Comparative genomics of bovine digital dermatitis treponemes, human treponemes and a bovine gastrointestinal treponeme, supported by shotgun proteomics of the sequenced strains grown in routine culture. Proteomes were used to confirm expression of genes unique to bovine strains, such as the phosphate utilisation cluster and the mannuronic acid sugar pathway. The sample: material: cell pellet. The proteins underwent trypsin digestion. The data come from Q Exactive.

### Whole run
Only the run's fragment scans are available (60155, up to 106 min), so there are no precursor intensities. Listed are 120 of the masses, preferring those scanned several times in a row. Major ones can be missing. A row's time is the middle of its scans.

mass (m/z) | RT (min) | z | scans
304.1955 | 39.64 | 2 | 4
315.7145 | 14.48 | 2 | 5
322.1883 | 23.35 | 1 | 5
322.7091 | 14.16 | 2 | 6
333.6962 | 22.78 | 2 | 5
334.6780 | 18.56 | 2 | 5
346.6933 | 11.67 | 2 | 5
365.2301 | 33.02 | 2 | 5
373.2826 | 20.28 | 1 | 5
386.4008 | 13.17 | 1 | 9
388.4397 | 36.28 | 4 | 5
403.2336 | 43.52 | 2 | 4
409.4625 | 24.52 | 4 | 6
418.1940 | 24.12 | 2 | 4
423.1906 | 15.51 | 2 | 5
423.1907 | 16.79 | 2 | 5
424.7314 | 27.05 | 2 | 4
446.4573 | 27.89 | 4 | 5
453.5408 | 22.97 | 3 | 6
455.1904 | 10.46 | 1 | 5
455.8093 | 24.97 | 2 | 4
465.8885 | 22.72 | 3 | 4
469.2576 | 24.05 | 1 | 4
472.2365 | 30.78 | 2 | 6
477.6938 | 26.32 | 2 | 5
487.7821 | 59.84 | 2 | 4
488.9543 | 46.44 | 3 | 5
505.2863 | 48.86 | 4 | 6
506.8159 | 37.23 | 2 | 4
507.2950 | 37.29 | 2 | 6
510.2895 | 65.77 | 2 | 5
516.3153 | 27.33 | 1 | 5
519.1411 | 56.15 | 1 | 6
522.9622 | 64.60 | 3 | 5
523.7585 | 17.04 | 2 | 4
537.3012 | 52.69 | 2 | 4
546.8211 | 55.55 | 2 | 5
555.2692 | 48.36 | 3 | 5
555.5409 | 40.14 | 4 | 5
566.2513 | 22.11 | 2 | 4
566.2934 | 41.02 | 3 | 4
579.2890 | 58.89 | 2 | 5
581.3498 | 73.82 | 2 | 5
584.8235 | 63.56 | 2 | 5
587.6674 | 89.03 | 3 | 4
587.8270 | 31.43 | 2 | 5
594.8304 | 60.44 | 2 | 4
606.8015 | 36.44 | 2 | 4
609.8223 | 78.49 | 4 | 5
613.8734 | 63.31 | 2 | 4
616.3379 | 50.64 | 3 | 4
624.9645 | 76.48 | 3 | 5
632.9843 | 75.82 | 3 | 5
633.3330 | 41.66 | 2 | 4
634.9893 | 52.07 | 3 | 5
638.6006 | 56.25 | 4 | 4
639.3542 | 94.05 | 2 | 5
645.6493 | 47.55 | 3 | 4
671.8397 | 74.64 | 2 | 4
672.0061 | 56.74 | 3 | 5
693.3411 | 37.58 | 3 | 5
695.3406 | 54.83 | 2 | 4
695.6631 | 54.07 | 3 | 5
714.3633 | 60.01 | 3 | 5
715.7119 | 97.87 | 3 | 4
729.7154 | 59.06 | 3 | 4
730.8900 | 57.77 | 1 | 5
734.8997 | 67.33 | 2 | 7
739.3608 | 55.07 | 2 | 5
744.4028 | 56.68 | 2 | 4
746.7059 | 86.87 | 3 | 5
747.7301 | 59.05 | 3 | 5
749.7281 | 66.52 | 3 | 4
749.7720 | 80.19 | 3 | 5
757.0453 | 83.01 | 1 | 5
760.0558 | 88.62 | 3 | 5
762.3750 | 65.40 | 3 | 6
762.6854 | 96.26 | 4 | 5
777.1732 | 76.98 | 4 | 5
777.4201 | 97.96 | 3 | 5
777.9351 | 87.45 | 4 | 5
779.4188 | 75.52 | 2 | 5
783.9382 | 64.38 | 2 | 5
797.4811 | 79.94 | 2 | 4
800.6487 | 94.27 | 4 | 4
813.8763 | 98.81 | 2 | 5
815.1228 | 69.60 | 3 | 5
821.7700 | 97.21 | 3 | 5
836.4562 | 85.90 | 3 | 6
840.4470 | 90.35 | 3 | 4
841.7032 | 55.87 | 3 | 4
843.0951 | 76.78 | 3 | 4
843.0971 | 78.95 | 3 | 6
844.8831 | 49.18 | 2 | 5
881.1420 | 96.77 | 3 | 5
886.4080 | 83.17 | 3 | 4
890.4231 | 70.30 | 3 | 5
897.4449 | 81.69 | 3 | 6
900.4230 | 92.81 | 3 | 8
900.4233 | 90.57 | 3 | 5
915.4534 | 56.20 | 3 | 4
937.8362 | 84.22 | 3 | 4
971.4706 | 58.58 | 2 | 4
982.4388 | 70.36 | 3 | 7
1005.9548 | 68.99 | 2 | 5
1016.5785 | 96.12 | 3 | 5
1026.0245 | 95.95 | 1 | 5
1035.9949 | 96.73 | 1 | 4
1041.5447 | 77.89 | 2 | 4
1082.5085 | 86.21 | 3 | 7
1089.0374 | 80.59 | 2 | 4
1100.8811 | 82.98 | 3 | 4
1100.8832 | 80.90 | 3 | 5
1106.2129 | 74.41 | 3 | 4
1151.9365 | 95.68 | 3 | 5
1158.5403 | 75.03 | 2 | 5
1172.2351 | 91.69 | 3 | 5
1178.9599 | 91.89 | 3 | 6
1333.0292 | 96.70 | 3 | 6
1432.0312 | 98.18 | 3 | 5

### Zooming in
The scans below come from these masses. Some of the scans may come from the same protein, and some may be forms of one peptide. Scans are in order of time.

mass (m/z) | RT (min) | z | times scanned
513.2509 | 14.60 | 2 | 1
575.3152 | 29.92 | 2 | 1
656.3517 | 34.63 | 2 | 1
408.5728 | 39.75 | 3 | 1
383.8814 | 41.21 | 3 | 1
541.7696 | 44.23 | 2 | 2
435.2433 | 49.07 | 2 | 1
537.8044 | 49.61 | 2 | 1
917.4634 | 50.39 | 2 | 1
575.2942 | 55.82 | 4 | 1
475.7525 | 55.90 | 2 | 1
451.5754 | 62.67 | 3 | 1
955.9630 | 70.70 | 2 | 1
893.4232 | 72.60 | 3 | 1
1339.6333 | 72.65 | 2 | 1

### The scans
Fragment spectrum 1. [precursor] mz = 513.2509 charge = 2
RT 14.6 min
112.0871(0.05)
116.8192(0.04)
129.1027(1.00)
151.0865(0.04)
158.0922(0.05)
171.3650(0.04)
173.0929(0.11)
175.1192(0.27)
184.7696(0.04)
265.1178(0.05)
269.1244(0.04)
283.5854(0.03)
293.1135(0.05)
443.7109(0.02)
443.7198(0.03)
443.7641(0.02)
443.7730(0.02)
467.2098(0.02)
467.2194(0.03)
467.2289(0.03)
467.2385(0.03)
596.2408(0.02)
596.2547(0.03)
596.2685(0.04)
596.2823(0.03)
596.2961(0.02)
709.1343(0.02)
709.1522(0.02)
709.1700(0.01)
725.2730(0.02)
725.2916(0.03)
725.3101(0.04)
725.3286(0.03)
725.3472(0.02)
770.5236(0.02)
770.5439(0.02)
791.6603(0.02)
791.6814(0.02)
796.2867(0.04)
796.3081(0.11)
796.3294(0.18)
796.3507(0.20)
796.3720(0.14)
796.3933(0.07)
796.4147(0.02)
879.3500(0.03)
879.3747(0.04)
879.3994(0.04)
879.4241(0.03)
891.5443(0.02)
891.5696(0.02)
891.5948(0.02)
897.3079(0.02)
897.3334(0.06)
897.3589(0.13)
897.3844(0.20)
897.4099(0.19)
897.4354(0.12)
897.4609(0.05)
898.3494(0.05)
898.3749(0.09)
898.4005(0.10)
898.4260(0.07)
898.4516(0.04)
Proposed sequence: KTAEEYER [secure, 99%]
Source protein: Tetratricopeptide repeat protein (FUT82_11680, A0AAE6IV90, Treponema phagedenis)
Matched peaks:
y1 175.1192
y3 467.2289
y4 596.2685
y5 725.3101
y6 796.3507
y7 897.3844
y1-NH3 158.0922
y7-H2O 879.3747
R-NH3 immonium 112.0871

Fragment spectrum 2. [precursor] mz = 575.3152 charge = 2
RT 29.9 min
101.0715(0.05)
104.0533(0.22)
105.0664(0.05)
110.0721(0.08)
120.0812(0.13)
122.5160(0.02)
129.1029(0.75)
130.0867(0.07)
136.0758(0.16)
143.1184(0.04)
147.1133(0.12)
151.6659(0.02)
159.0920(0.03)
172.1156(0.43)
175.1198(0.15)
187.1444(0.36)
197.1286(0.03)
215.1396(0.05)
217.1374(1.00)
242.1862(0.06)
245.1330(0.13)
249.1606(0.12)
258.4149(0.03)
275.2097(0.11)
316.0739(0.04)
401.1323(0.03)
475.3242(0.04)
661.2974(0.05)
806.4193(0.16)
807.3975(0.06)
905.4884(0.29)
Proposed sequence: MIVDDTSLKK [secure, 99%]
Source protein: Tetratricopeptide repeat protein (FUT82_11680, A0AAE6IV90, Treponema phagedenis)
Matched peaks:
y1 147.1133
y2 275.2097
y4 475.3242
y7 806.4193
y8 905.4884
b2 245.1330
y1-H2O 129.1029
y1-NH3 130.0867
a2 217.1374
LK internal 242.1862
M immonium 104.0533

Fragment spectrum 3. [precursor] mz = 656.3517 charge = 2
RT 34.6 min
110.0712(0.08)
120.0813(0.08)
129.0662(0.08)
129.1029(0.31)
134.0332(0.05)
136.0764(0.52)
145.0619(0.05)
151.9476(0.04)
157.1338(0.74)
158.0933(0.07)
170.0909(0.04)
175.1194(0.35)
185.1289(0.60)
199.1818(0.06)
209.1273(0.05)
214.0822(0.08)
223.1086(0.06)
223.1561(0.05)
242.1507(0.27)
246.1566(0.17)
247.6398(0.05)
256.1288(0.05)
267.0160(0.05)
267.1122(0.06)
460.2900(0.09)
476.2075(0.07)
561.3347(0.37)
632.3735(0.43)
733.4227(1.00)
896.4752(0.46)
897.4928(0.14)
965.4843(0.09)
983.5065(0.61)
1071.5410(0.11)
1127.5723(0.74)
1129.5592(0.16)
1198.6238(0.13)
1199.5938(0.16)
Proposed sequence: LAGSSYTATTIAR [secure, 99%]
Source protein: Uncharacterized protein (FUT82_01145, A0AAE6M8I4, Treponema phagedenis)
Matched peaks:
y1 175.1194
y2 246.1566
y4 460.2900
y5 561.3347
y6 632.3735
y7 733.4227
y11 1127.5723
b2 185.1289
b3 242.1507
y1-NH3 158.0933
a2 157.1338
AG internal 129.0662
GS internal 145.0619
Y immonium 136.0764

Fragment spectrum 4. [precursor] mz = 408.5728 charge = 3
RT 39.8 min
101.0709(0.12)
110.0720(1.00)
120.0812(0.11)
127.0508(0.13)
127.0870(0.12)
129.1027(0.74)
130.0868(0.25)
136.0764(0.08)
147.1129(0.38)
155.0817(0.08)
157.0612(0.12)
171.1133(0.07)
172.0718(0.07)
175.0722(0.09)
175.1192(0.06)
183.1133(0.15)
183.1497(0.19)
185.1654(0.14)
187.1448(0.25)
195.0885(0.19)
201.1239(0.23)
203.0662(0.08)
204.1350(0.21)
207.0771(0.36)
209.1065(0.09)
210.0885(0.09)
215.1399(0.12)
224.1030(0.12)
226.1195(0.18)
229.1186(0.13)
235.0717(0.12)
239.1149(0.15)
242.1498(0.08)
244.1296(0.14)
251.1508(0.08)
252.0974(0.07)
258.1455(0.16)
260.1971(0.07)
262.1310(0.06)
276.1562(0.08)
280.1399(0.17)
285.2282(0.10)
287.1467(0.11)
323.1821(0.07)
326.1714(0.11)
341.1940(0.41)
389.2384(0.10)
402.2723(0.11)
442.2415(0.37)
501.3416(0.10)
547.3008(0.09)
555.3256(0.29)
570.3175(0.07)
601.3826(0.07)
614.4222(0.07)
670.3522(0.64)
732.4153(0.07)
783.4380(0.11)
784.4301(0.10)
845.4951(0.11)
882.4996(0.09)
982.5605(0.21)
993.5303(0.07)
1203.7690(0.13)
Proposed sequence: VAAHLETILEK [secure, 99%]
Source protein: Tetratricopeptide repeat protein (FUT82_11680, A0AAE6IV90, Treponema phagedenis)
Matched peaks:
y1 147.1129
y2 276.1562
y3 389.2384
y6 732.4153
y7 845.4951
y8 982.5605
b2 171.1133
b3 242.1498
y1-H2O 129.1027
y1-NH3 130.0868
y2-H2O 258.1455
AAH internal 280.1399
H immonium 110.0720
Further peaks fit a co-eluting peptide: NGPIDKQVLDLTHGK, charge 4, m/z 409.48; its peaks: b2 172.0718, y2 204.1350, y3 341.1940, y4 442.2415, y5 555.3256, y6 670.3522, y7 783.4380, y8 882.4996

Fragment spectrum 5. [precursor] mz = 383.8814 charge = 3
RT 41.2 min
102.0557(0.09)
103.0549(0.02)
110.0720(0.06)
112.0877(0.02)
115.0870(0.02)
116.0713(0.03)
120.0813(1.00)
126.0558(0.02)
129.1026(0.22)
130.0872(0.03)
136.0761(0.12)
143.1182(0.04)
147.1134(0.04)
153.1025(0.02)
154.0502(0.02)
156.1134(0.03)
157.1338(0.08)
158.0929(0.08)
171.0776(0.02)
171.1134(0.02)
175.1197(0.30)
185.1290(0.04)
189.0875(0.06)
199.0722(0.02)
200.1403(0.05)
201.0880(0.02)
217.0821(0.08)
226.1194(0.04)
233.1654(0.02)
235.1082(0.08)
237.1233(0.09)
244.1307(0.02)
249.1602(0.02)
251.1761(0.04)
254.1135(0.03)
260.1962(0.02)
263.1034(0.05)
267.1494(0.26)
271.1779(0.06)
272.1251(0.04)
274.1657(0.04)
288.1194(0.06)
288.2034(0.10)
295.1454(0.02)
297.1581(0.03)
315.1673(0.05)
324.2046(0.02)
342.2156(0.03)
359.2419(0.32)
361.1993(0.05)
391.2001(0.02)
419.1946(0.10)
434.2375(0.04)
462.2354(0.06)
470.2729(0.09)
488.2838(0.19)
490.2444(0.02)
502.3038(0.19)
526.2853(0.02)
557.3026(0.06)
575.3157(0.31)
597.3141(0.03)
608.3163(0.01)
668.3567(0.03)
Proposed sequence: AKDFLSEAIR [secure, 99%]
Source protein: Tetratricopeptide repeat protein (FUT82_11680, A0AAE6IV90, Treponema phagedenis)
Matched peaks:
y1 175.1197
y2 288.2034
y3 359.2419
y4 488.2838
b2 200.1403
b3 315.1673
b4 462.2354
b5 575.3157
y1-NH3 158.0929
y2-NH3 271.1779
y3-NH3 342.2156
y4-H2O 470.2729
b3-H2O 297.1581
a4 434.2375
AI-CO internal 157.1338
AI internal 185.1290
SE-CO internal 189.0875
SE-H2O internal 199.0722
EA internal 201.0880
SE internal 217.0821
DF-CO internal 235.1082
KD internal 244.1307
DF internal 263.1034
SEA internal 288.1194
KDF internal 391.2001
E immonium 102.0557
R-NH3 immonium 112.0877
F immonium 120.0813

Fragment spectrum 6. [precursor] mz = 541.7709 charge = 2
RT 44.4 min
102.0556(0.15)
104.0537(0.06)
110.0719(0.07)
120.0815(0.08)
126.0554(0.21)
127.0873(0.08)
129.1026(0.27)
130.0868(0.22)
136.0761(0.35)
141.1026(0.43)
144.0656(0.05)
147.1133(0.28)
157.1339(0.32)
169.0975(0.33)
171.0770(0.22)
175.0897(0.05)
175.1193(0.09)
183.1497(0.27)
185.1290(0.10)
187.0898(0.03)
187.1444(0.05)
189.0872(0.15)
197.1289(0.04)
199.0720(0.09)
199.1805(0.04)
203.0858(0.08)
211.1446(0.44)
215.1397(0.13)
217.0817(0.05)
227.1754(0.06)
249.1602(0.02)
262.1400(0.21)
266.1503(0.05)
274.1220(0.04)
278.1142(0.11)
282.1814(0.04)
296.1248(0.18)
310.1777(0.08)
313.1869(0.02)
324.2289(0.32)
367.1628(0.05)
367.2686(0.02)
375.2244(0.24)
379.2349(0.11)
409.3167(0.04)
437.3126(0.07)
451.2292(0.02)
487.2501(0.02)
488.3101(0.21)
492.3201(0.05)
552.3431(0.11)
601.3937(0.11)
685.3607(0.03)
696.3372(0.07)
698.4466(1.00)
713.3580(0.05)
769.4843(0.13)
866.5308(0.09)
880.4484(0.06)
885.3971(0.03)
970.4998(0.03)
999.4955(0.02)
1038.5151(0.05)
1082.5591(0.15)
Proposed sequence: AMALFAESSR [favoured, 65%]
Source protein: Tetratricopeptide repeat protein (FUT82_11680, A0AAE6IV90, Treponema phagedenis), if the peptide is right
Matched peaks:
y1 175.1193
y6 696.3372
y8 880.4484
b2 203.0858
b3 274.1220
a2 175.0897
E immonium 102.0556
M immonium 104.0537
F immonium 120.0815
Further peaks fit a co-eluting peptide: ESPAPLILDK, charge 2, m/z 541.81; its peaks: y1 147.1133, b2 217.0817, y2 262.1400, y3 375.2244, y4 488.3101, y5 601.3937, y6 698.4466, y7 769.4843, y8 866.5308

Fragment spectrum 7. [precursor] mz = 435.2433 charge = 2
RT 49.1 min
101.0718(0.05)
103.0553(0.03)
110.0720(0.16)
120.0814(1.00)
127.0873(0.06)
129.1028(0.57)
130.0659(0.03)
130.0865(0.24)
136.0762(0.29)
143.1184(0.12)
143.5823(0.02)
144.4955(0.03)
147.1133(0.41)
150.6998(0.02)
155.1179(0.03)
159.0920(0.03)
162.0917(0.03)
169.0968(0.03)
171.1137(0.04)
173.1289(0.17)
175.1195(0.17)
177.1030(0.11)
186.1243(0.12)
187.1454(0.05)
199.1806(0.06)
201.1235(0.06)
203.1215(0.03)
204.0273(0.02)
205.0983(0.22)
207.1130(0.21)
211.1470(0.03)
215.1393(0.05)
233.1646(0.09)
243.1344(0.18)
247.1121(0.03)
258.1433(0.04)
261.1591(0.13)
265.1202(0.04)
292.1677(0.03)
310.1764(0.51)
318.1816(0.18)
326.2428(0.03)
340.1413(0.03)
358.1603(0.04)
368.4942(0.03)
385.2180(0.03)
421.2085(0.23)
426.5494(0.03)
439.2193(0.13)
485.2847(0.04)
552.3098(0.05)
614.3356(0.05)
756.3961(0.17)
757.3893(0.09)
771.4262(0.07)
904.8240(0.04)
Proposed sequence: IGFLEYK [secure, 99%]
Source protein: Tetratricopeptide repeat protein (FUT82_11680, A0AAE6IV90, Treponema phagedenis)
Matched peaks:
y1 147.1133
y2 310.1764
y3 439.2193
y4 552.3098
y6 756.3961
b2 171.1137
b3 318.1816
y1-H2O 129.1028
y1-NH3 130.0865
y2-H2O 292.1677
y3-H2O 421.2085
a2 143.1184
GF-CO internal 177.1030
GF internal 205.0983
LE-CO internal 215.1393
FL-CO internal 233.1646
LE internal 243.1344
FL internal 261.1591
F immonium 120.0814
Y immonium 136.0762

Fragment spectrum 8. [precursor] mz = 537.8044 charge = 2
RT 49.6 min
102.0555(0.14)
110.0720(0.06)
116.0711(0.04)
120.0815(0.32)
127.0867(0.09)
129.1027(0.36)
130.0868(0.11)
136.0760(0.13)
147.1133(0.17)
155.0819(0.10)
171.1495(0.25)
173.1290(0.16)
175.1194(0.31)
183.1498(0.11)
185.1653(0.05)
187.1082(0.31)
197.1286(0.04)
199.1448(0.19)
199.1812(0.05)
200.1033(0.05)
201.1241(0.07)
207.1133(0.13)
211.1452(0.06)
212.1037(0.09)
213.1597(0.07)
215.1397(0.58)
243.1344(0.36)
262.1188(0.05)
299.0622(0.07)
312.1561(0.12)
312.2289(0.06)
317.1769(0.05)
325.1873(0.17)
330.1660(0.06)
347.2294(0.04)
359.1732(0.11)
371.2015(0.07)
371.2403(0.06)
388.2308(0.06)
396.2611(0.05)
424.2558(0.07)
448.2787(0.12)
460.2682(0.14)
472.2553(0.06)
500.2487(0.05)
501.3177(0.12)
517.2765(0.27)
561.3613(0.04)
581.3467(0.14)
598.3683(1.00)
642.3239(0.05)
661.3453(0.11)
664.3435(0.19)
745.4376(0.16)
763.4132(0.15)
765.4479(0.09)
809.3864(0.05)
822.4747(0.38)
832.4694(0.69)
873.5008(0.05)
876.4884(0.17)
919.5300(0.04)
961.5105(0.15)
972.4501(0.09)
Proposed sequence: LESFPLNVR [secure, 99%]
Source protein: Tetratricopeptide repeat protein (FUT82_11680, A0AAE6IV90, Treponema phagedenis)
Matched peaks:
y1 175.1194
y3 388.2308
y4 501.3177
y5 598.3683
y6 745.4376
y7 832.4694
y8 961.5105
b2 243.1344
b3 330.1660
y3-NH3 371.2015
y5-NH3 581.3467
y8-H2O 2+ 472.2553
b3-H2O 312.1561
a2 215.1397
PL-CO internal 183.1498
PL internal 211.1452
PLN internal 325.1873
PLNV internal 424.2558
E immonium 102.0555
F immonium 120.0815
Further peaks fit a co-eluting peptide: GVPGGFITSIK, charge 2, m/z 538.31; its peaks: y1 147.1133, y3 347.2294, y4 448.2787, y5 561.3613, y7 765.4479, y8 822.4747, y9 919.5300

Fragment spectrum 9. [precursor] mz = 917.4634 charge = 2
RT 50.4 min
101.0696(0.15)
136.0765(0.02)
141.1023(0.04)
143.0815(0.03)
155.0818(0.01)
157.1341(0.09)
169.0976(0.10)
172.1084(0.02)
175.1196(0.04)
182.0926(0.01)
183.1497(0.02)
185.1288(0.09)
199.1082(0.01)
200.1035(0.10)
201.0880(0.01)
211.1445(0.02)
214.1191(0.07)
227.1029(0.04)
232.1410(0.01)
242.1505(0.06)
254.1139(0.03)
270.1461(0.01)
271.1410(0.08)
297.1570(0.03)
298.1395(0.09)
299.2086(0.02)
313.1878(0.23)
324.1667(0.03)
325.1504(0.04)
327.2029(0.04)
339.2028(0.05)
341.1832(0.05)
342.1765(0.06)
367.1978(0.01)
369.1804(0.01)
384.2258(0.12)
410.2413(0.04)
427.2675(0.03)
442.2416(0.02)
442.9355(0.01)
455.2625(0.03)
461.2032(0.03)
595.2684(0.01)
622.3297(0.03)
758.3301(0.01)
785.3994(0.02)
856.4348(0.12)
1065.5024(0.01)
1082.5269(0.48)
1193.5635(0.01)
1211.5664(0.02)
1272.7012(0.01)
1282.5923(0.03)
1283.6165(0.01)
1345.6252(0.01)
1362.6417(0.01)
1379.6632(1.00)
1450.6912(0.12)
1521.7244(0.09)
Proposed sequence: ALQAAPAEPEAYYNLGR [secure, 99%]
Source protein: Tetratricopeptide repeat protein (FUT82_11680, A0AAE6IV90, Treponema phagedenis)
Matched peaks:
y1 175.1196
y2 232.1410
y5 622.3297
y6 785.3994
y7 856.4348
y9 1082.5269
y10 1211.5664
y12 1379.6632
y13 1450.6912
y14 1521.7244
b2 185.1288
b3 313.1878
b4 384.2258
b5 455.2625
y4-NH3 442.2416
y9-NH3 1065.5024
y10-H2O 1193.5635
y12-NH3 1362.6417
b4-NH3 367.1978
a2 157.1341
a5 427.2675
AP-CO internal 141.1023
AA internal 143.0815
AP internal 169.0976
QA-CO internal 172.1084
EP-CO internal 199.1082
QA internal 200.1035
AE internal 201.0880
EP internal 227.1029
LQ internal 242.1505
QAA internal 271.1410
PAE internal 298.1395
APAE internal 369.1804
PEAY internal 461.2032
Q immonium 101.0696
Y immonium 136.0765

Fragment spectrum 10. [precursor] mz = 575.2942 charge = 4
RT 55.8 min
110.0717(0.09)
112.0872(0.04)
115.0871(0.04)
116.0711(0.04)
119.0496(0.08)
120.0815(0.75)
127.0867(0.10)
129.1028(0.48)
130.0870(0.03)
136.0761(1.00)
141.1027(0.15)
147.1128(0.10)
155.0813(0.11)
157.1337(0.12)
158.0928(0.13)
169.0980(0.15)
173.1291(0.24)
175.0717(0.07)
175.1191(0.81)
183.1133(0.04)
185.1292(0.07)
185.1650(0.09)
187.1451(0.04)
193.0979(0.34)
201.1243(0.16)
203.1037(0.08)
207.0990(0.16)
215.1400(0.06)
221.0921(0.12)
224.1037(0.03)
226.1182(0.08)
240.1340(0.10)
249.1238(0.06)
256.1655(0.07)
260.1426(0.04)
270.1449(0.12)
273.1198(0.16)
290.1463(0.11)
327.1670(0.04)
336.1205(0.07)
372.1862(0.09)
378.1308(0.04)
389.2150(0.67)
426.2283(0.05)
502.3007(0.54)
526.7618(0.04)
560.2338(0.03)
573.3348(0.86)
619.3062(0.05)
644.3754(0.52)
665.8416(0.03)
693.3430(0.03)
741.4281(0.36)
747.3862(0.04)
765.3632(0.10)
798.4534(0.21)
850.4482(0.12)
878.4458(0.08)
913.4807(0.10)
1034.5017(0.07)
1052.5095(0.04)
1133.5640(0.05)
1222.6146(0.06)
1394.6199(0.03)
Proposed sequence: MKKDDFISSIGYDGPAAIVDR [secure, 98%]
Source protein: Uncharacterized protein (FUT82_01145, A0AAE6M8I4, Treponema phagedenis)
Matched peaks:
y1 175.1191
y2 290.1463
y3 389.2150
y4 502.3007
y5 573.3348
y6 644.3754
y7 741.4281
y8 798.4534
y9 913.4807
y11 1133.5640
b2 260.1426
b6 765.3632
b7 878.4458
b9 1052.5095
b9 2+ 526.7618
b11 1222.6146
b12 2+ 693.3430
y1-NH3 158.0928
y2-NH3 273.1198
y3-NH3 372.1862
b9-H2O 1034.5017
a7 850.4482
GP-CO internal 127.0867
PA-CO internal 141.1027
GP internal 155.0813
AI-CO internal 157.1337
PA internal 169.0980
IS-CO internal 173.1291
SS internal 175.0717
IS-H2O internal 183.1133
AI internal 185.1292
GY-CO internal 193.0979
IS internal 201.1243
GY internal 221.0921
GPA internal 226.1182
PAA internal 240.1340
AAI internal 256.1655
GYD internal 336.1205
DDF internal 378.1308
R-NH3 immonium 112.0872
F immonium 120.0815
Y immonium 136.0761

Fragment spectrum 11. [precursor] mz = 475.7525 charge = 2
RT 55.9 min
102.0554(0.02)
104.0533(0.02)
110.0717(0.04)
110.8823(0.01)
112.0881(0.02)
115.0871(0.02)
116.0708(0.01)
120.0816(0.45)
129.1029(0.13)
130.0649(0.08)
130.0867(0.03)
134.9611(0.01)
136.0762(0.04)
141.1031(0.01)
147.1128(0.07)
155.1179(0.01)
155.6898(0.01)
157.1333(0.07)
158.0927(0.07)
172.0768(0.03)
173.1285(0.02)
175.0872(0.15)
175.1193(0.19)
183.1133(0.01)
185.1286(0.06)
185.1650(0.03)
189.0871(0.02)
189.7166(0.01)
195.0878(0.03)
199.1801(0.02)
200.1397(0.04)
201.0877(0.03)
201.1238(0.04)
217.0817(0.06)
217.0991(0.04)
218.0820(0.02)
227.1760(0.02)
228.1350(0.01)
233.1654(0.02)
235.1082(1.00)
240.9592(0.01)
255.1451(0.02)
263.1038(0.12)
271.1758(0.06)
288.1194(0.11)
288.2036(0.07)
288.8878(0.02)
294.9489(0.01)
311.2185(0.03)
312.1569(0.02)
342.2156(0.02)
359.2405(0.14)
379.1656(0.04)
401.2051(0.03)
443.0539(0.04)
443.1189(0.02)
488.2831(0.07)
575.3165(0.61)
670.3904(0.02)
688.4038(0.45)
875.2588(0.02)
Relative to scan 5, the neutral mass is about 199.13 Da lighter. Shared peaks include scan 5's y1, y2, y3 and y4. Shifted by that mass: that scan's b4 to 263.1038 (b2 here).
Proposed sequence: DFLSEAIR [secure, 99%]
Source protein: Tetratricopeptide repeat protein (FUT82_11680, A0AAE6IV90, Treponema phagedenis)
Matched peaks:
y1 175.1193
y2 288.2036
y3 359.2405
y4 488.2831
y5 575.3165
y6 688.4038
b2 263.1038
y1-NH3 158.0927
y2-NH3 271.1758
y3-NH3 342.2156
y6-H2O 670.3904
a2 235.1082
AI-CO internal 157.1333
LS-CO internal 173.1285
LS-H2O internal 183.1133
AI internal 185.1286
SE-CO internal 189.0871
EA internal 201.0877
LS internal 201.1238
SE internal 217.0817
SEA internal 288.1194
LSEA internal 401.2051
E immonium 102.0554
R-NH3 immonium 112.0881
F immonium 120.0816

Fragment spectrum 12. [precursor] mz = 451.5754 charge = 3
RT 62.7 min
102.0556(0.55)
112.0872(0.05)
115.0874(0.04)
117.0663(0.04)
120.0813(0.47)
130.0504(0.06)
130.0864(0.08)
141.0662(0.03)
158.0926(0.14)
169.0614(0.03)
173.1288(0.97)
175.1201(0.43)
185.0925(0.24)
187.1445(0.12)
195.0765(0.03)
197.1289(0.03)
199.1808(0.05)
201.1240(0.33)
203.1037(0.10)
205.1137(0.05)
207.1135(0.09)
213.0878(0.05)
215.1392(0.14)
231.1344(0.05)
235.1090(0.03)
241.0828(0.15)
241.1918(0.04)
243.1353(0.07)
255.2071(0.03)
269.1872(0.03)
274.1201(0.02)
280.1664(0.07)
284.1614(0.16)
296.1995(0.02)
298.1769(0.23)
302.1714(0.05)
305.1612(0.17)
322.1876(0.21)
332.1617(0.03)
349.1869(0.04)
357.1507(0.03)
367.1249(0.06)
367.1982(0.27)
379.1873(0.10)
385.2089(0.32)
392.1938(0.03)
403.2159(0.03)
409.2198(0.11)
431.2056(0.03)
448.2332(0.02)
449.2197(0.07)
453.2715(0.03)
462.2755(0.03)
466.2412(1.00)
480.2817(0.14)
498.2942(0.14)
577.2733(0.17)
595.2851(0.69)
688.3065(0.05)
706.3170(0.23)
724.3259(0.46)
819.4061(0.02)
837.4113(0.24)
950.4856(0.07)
Proposed sequence: SLTTLLEEGSFR [secure, 99%]
Source protein: Uncharacterized protein (FUT82_01145, A0AAE6M8I4, Treponema phagedenis)
Matched peaks:
y1 175.1201
y2 322.1876
y3 409.2198
y3 2+ 205.1137
y4 466.2412
y5 595.2851
y6 724.3259
y7 837.4113
b2 201.1240
b3 302.1714
b4 403.2159
y1-NH3 158.0926
y2-NH3 305.1612
y3-NH3 392.1938
y4-H2O 448.2332
y4-NH3 449.2197
y5-H2O 577.2733
y6-H2O 706.3170
y7-H2O 819.4061
b3-H2O 284.1614
b4-H2O 385.2089
b5-H2O 498.2942
a2 173.1288
TT-H2O internal 185.0925
LT-CO internal 187.1445
LT-H2O internal 197.1289
TT internal 203.1037
SF-CO internal 207.1135
LT internal 215.1392
SF internal 235.1090
LE internal 243.1353
E immonium 102.0556
R-NH3 immonium 112.0872
F immonium 120.0813

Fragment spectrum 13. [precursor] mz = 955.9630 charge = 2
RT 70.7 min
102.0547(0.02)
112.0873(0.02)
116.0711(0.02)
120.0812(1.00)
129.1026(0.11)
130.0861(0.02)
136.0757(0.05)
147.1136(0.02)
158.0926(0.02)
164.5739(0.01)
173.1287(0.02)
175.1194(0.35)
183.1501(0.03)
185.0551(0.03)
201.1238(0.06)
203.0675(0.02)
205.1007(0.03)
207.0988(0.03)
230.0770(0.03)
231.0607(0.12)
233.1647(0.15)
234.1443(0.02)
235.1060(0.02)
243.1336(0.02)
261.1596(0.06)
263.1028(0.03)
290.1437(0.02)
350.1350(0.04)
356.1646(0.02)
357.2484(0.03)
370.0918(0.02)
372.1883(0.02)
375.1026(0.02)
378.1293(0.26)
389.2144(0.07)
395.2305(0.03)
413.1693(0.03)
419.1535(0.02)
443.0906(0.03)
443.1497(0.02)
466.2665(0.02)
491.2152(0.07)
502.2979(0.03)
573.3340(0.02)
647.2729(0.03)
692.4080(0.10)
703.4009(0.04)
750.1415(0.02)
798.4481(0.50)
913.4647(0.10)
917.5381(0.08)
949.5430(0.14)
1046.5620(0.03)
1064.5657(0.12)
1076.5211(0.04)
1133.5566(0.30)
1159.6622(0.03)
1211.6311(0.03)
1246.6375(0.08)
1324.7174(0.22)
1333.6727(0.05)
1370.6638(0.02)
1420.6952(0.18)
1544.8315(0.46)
Relative to scan 10, this peptide measures about 387.24 Da lighter. Recurring here: that scan's y1, y2, y3, y4, y5, y8, y9 and y11. Shifted by that mass: scan 10's b6 to 378.1293 (b3 here), b7 to 491.2152 (b4 here).
Proposed sequence: DDFISSIGYDGPAAIVDR [secure, 99%]
Source protein: Uncharacterized protein (FUT82_01145, A0AAE6M8I4, Treponema phagedenis)
Matched peaks:
y1 175.1194
y2 290.1437
y3 389.2144
y4 502.2979
y5 573.3340
y8 798.4481
y9 913.4647
y10 1076.5211
y11 1133.5566
y12 1246.6375
y13 1333.6727
y14 1420.6952
b2 231.0607
b3 378.1293
b4 491.2152
y1-NH3 158.0926
y3-NH3 372.1883
b6-H2O 647.2729
a2 203.0675
a3 350.1350
IS-CO internal 173.1287
IS internal 201.1238
FI-CO internal 233.1647
DF-CO internal 235.1060
FI internal 261.1596
DF internal 263.1028
R-NH3 immonium 112.0873
F immonium 120.0812
Y immonium 136.0757

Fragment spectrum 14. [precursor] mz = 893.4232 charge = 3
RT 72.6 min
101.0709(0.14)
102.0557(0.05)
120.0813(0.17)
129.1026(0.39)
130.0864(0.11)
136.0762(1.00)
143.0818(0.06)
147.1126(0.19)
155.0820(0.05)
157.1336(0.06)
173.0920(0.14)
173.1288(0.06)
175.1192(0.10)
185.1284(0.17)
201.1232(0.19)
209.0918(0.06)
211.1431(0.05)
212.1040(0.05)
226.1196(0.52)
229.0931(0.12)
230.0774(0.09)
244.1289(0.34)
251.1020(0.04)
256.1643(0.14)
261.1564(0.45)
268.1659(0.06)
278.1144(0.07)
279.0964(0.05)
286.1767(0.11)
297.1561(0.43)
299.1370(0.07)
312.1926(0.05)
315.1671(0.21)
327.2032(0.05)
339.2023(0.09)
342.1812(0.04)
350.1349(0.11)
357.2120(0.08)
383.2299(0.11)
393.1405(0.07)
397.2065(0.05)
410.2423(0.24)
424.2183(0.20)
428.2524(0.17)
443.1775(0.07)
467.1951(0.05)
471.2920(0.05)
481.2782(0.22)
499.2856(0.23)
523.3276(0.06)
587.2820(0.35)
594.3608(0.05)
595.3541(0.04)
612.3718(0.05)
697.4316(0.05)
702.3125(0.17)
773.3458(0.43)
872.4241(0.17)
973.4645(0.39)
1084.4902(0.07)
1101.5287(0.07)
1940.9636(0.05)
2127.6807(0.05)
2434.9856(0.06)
Proposed sequence: AATALALYNDSEEDLQTVADYYNK [secure, 99%]
Source protein: Uncharacterized protein (FUT82_01145, A0AAE6M8I4, Treponema phagedenis)
Matched peaks:
y1 147.1126
y2 261.1564
y3 424.2183
y4 587.2820
y5 702.3125
y6 773.3458
y7 872.4241
y8 973.4645
y9 1101.5287
b2 143.0818
b3 244.1289
b4 315.1671
b5 428.2524
b6 499.2856
b7 612.3718
y1-H2O 129.1026
y1-NH3 130.0864
y9-NH3 1084.4902
b3-H2O 226.1196
b4-H2O 297.1561
b5-H2O 410.2423
b6-H2O 481.2782
b7-H2O 594.3608
a6 471.2920
AT-H2O internal 155.0820
AL-CO internal 157.1336
AT internal 173.0920
TV-CO internal 173.1288
AL internal 185.1284
TV internal 201.1232
ND internal 230.0774
DY-CO internal 251.1020
ALA internal 256.1643
TAL-H2O internal 268.1659
YN internal 278.1144
DY internal 279.0964
TAL internal 286.1767
ADY internal 350.1349
ATAL internal 357.2120
YND internal 393.1405
Q immonium 101.0709
E immonium 102.0557
Y immonium 136.0762

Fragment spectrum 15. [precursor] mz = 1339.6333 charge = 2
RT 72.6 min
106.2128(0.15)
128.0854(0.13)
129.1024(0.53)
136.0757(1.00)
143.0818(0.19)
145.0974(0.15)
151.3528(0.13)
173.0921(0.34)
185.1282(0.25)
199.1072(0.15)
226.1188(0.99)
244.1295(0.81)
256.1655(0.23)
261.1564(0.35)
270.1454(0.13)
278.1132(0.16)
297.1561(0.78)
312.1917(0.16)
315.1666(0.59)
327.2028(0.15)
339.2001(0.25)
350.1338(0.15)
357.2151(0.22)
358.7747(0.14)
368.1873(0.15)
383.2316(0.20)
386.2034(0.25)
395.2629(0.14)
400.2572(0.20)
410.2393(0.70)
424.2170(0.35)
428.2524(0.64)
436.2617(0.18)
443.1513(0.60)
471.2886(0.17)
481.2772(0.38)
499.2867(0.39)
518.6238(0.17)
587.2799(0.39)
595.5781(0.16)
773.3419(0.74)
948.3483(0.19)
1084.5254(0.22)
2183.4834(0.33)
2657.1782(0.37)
The same neutral mass as scan 14, in a different charge state and at about the same time. Shared peaks include scan 14's b3, b4, b5, b6, y2, y3, y4 and y6.
Proposed sequence: AATALALYNDSEEDLQTVADYYNK [probable, 90%]
Source protein: Uncharacterized protein (FUT82_01145, A0AAE6M8I4, Treponema phagedenis)
Matched peaks:
y2 261.1564
y3 424.2170
y4 587.2799
y6 773.3419
b2 143.0818
b3 244.1295
b4 315.1666
b5 428.2524
b6 499.2867
y1-H2O 129.1024
b3-H2O 226.1188
b4-H2O 297.1561
b5-H2O 410.2393
b6-H2O 481.2772
a5 400.2572
AT-CO internal 145.0974
AT internal 173.0921
AL internal 185.1282
ALA internal 256.1655
YN internal 278.1132
ADY internal 350.1338
ATAL internal 357.2151
Y immonium 136.0757

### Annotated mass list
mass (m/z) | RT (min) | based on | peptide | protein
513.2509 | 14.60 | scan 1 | KTAEEYER | Tetratricopeptide repeat protein (A0AAE6IV90)
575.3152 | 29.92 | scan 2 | MIVDDTSLKK | Tetratricopeptide repeat protein (A0AAE6IV90)
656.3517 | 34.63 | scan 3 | LAGSSYTATTIAR | Uncharacterized protein (A0AAE6M8I4)
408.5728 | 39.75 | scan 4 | VAAHLETILEK | Tetratricopeptide repeat protein (A0AAE6IV90)
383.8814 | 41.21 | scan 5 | AKDFLSEAIR | Tetratricopeptide repeat protein (A0AAE6IV90)
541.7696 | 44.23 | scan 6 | AMALFAESSR (uncertain) | Tetratricopeptide repeat protein (A0AAE6IV90), if the peptide is right
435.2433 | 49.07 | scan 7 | IGFLEYK | Tetratricopeptide repeat protein (A0AAE6IV90)
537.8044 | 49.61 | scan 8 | LESFPLNVR | Tetratricopeptide repeat protein (A0AAE6IV90)
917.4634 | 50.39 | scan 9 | ALQAAPAEPEAYYNLGR | Tetratricopeptide repeat protein (A0AAE6IV90)
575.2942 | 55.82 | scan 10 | MKKDDFISSIGYDGPAAIVDR | Uncharacterized protein (A0AAE6M8I4)
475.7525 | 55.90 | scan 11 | DFLSEAIR | Tetratricopeptide repeat protein (A0AAE6IV90)
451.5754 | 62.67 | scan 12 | SLTTLLEEGSFR | Uncharacterized protein (A0AAE6M8I4)
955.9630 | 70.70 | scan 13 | DDFISSIGYDGPAAIVDR | Uncharacterized protein (A0AAE6M8I4)
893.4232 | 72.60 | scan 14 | AATALALYNDSEEDLQTVADYYNK | Uncharacterized protein (A0AAE6M8I4)
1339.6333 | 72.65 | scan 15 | AATALALYNDSEEDLQTVADYYNK | Uncharacterized protein (A0AAE6M8I4)

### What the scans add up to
- Scans 1, 2, 4, 5, 7, 8, 9 and 11: 8 peptides of Tetratricopeptide repeat protein (FUT82_11680, A0AAE6IV90, Treponema phagedenis). These scans cover residues 445-453, 476-496, 507-514, 773-789, 800-809 and 913-919 of its 1091 residues. Scan 6 may belong here too.
- Scans 3, 10, 12, 13, 14 and 15: 5 peptides of Uncharacterized protein (FUT82_01145, A0AAE6M8I4, Treponema phagedenis). These scans cover residues 2-22 and 32-80 of its 95 residues.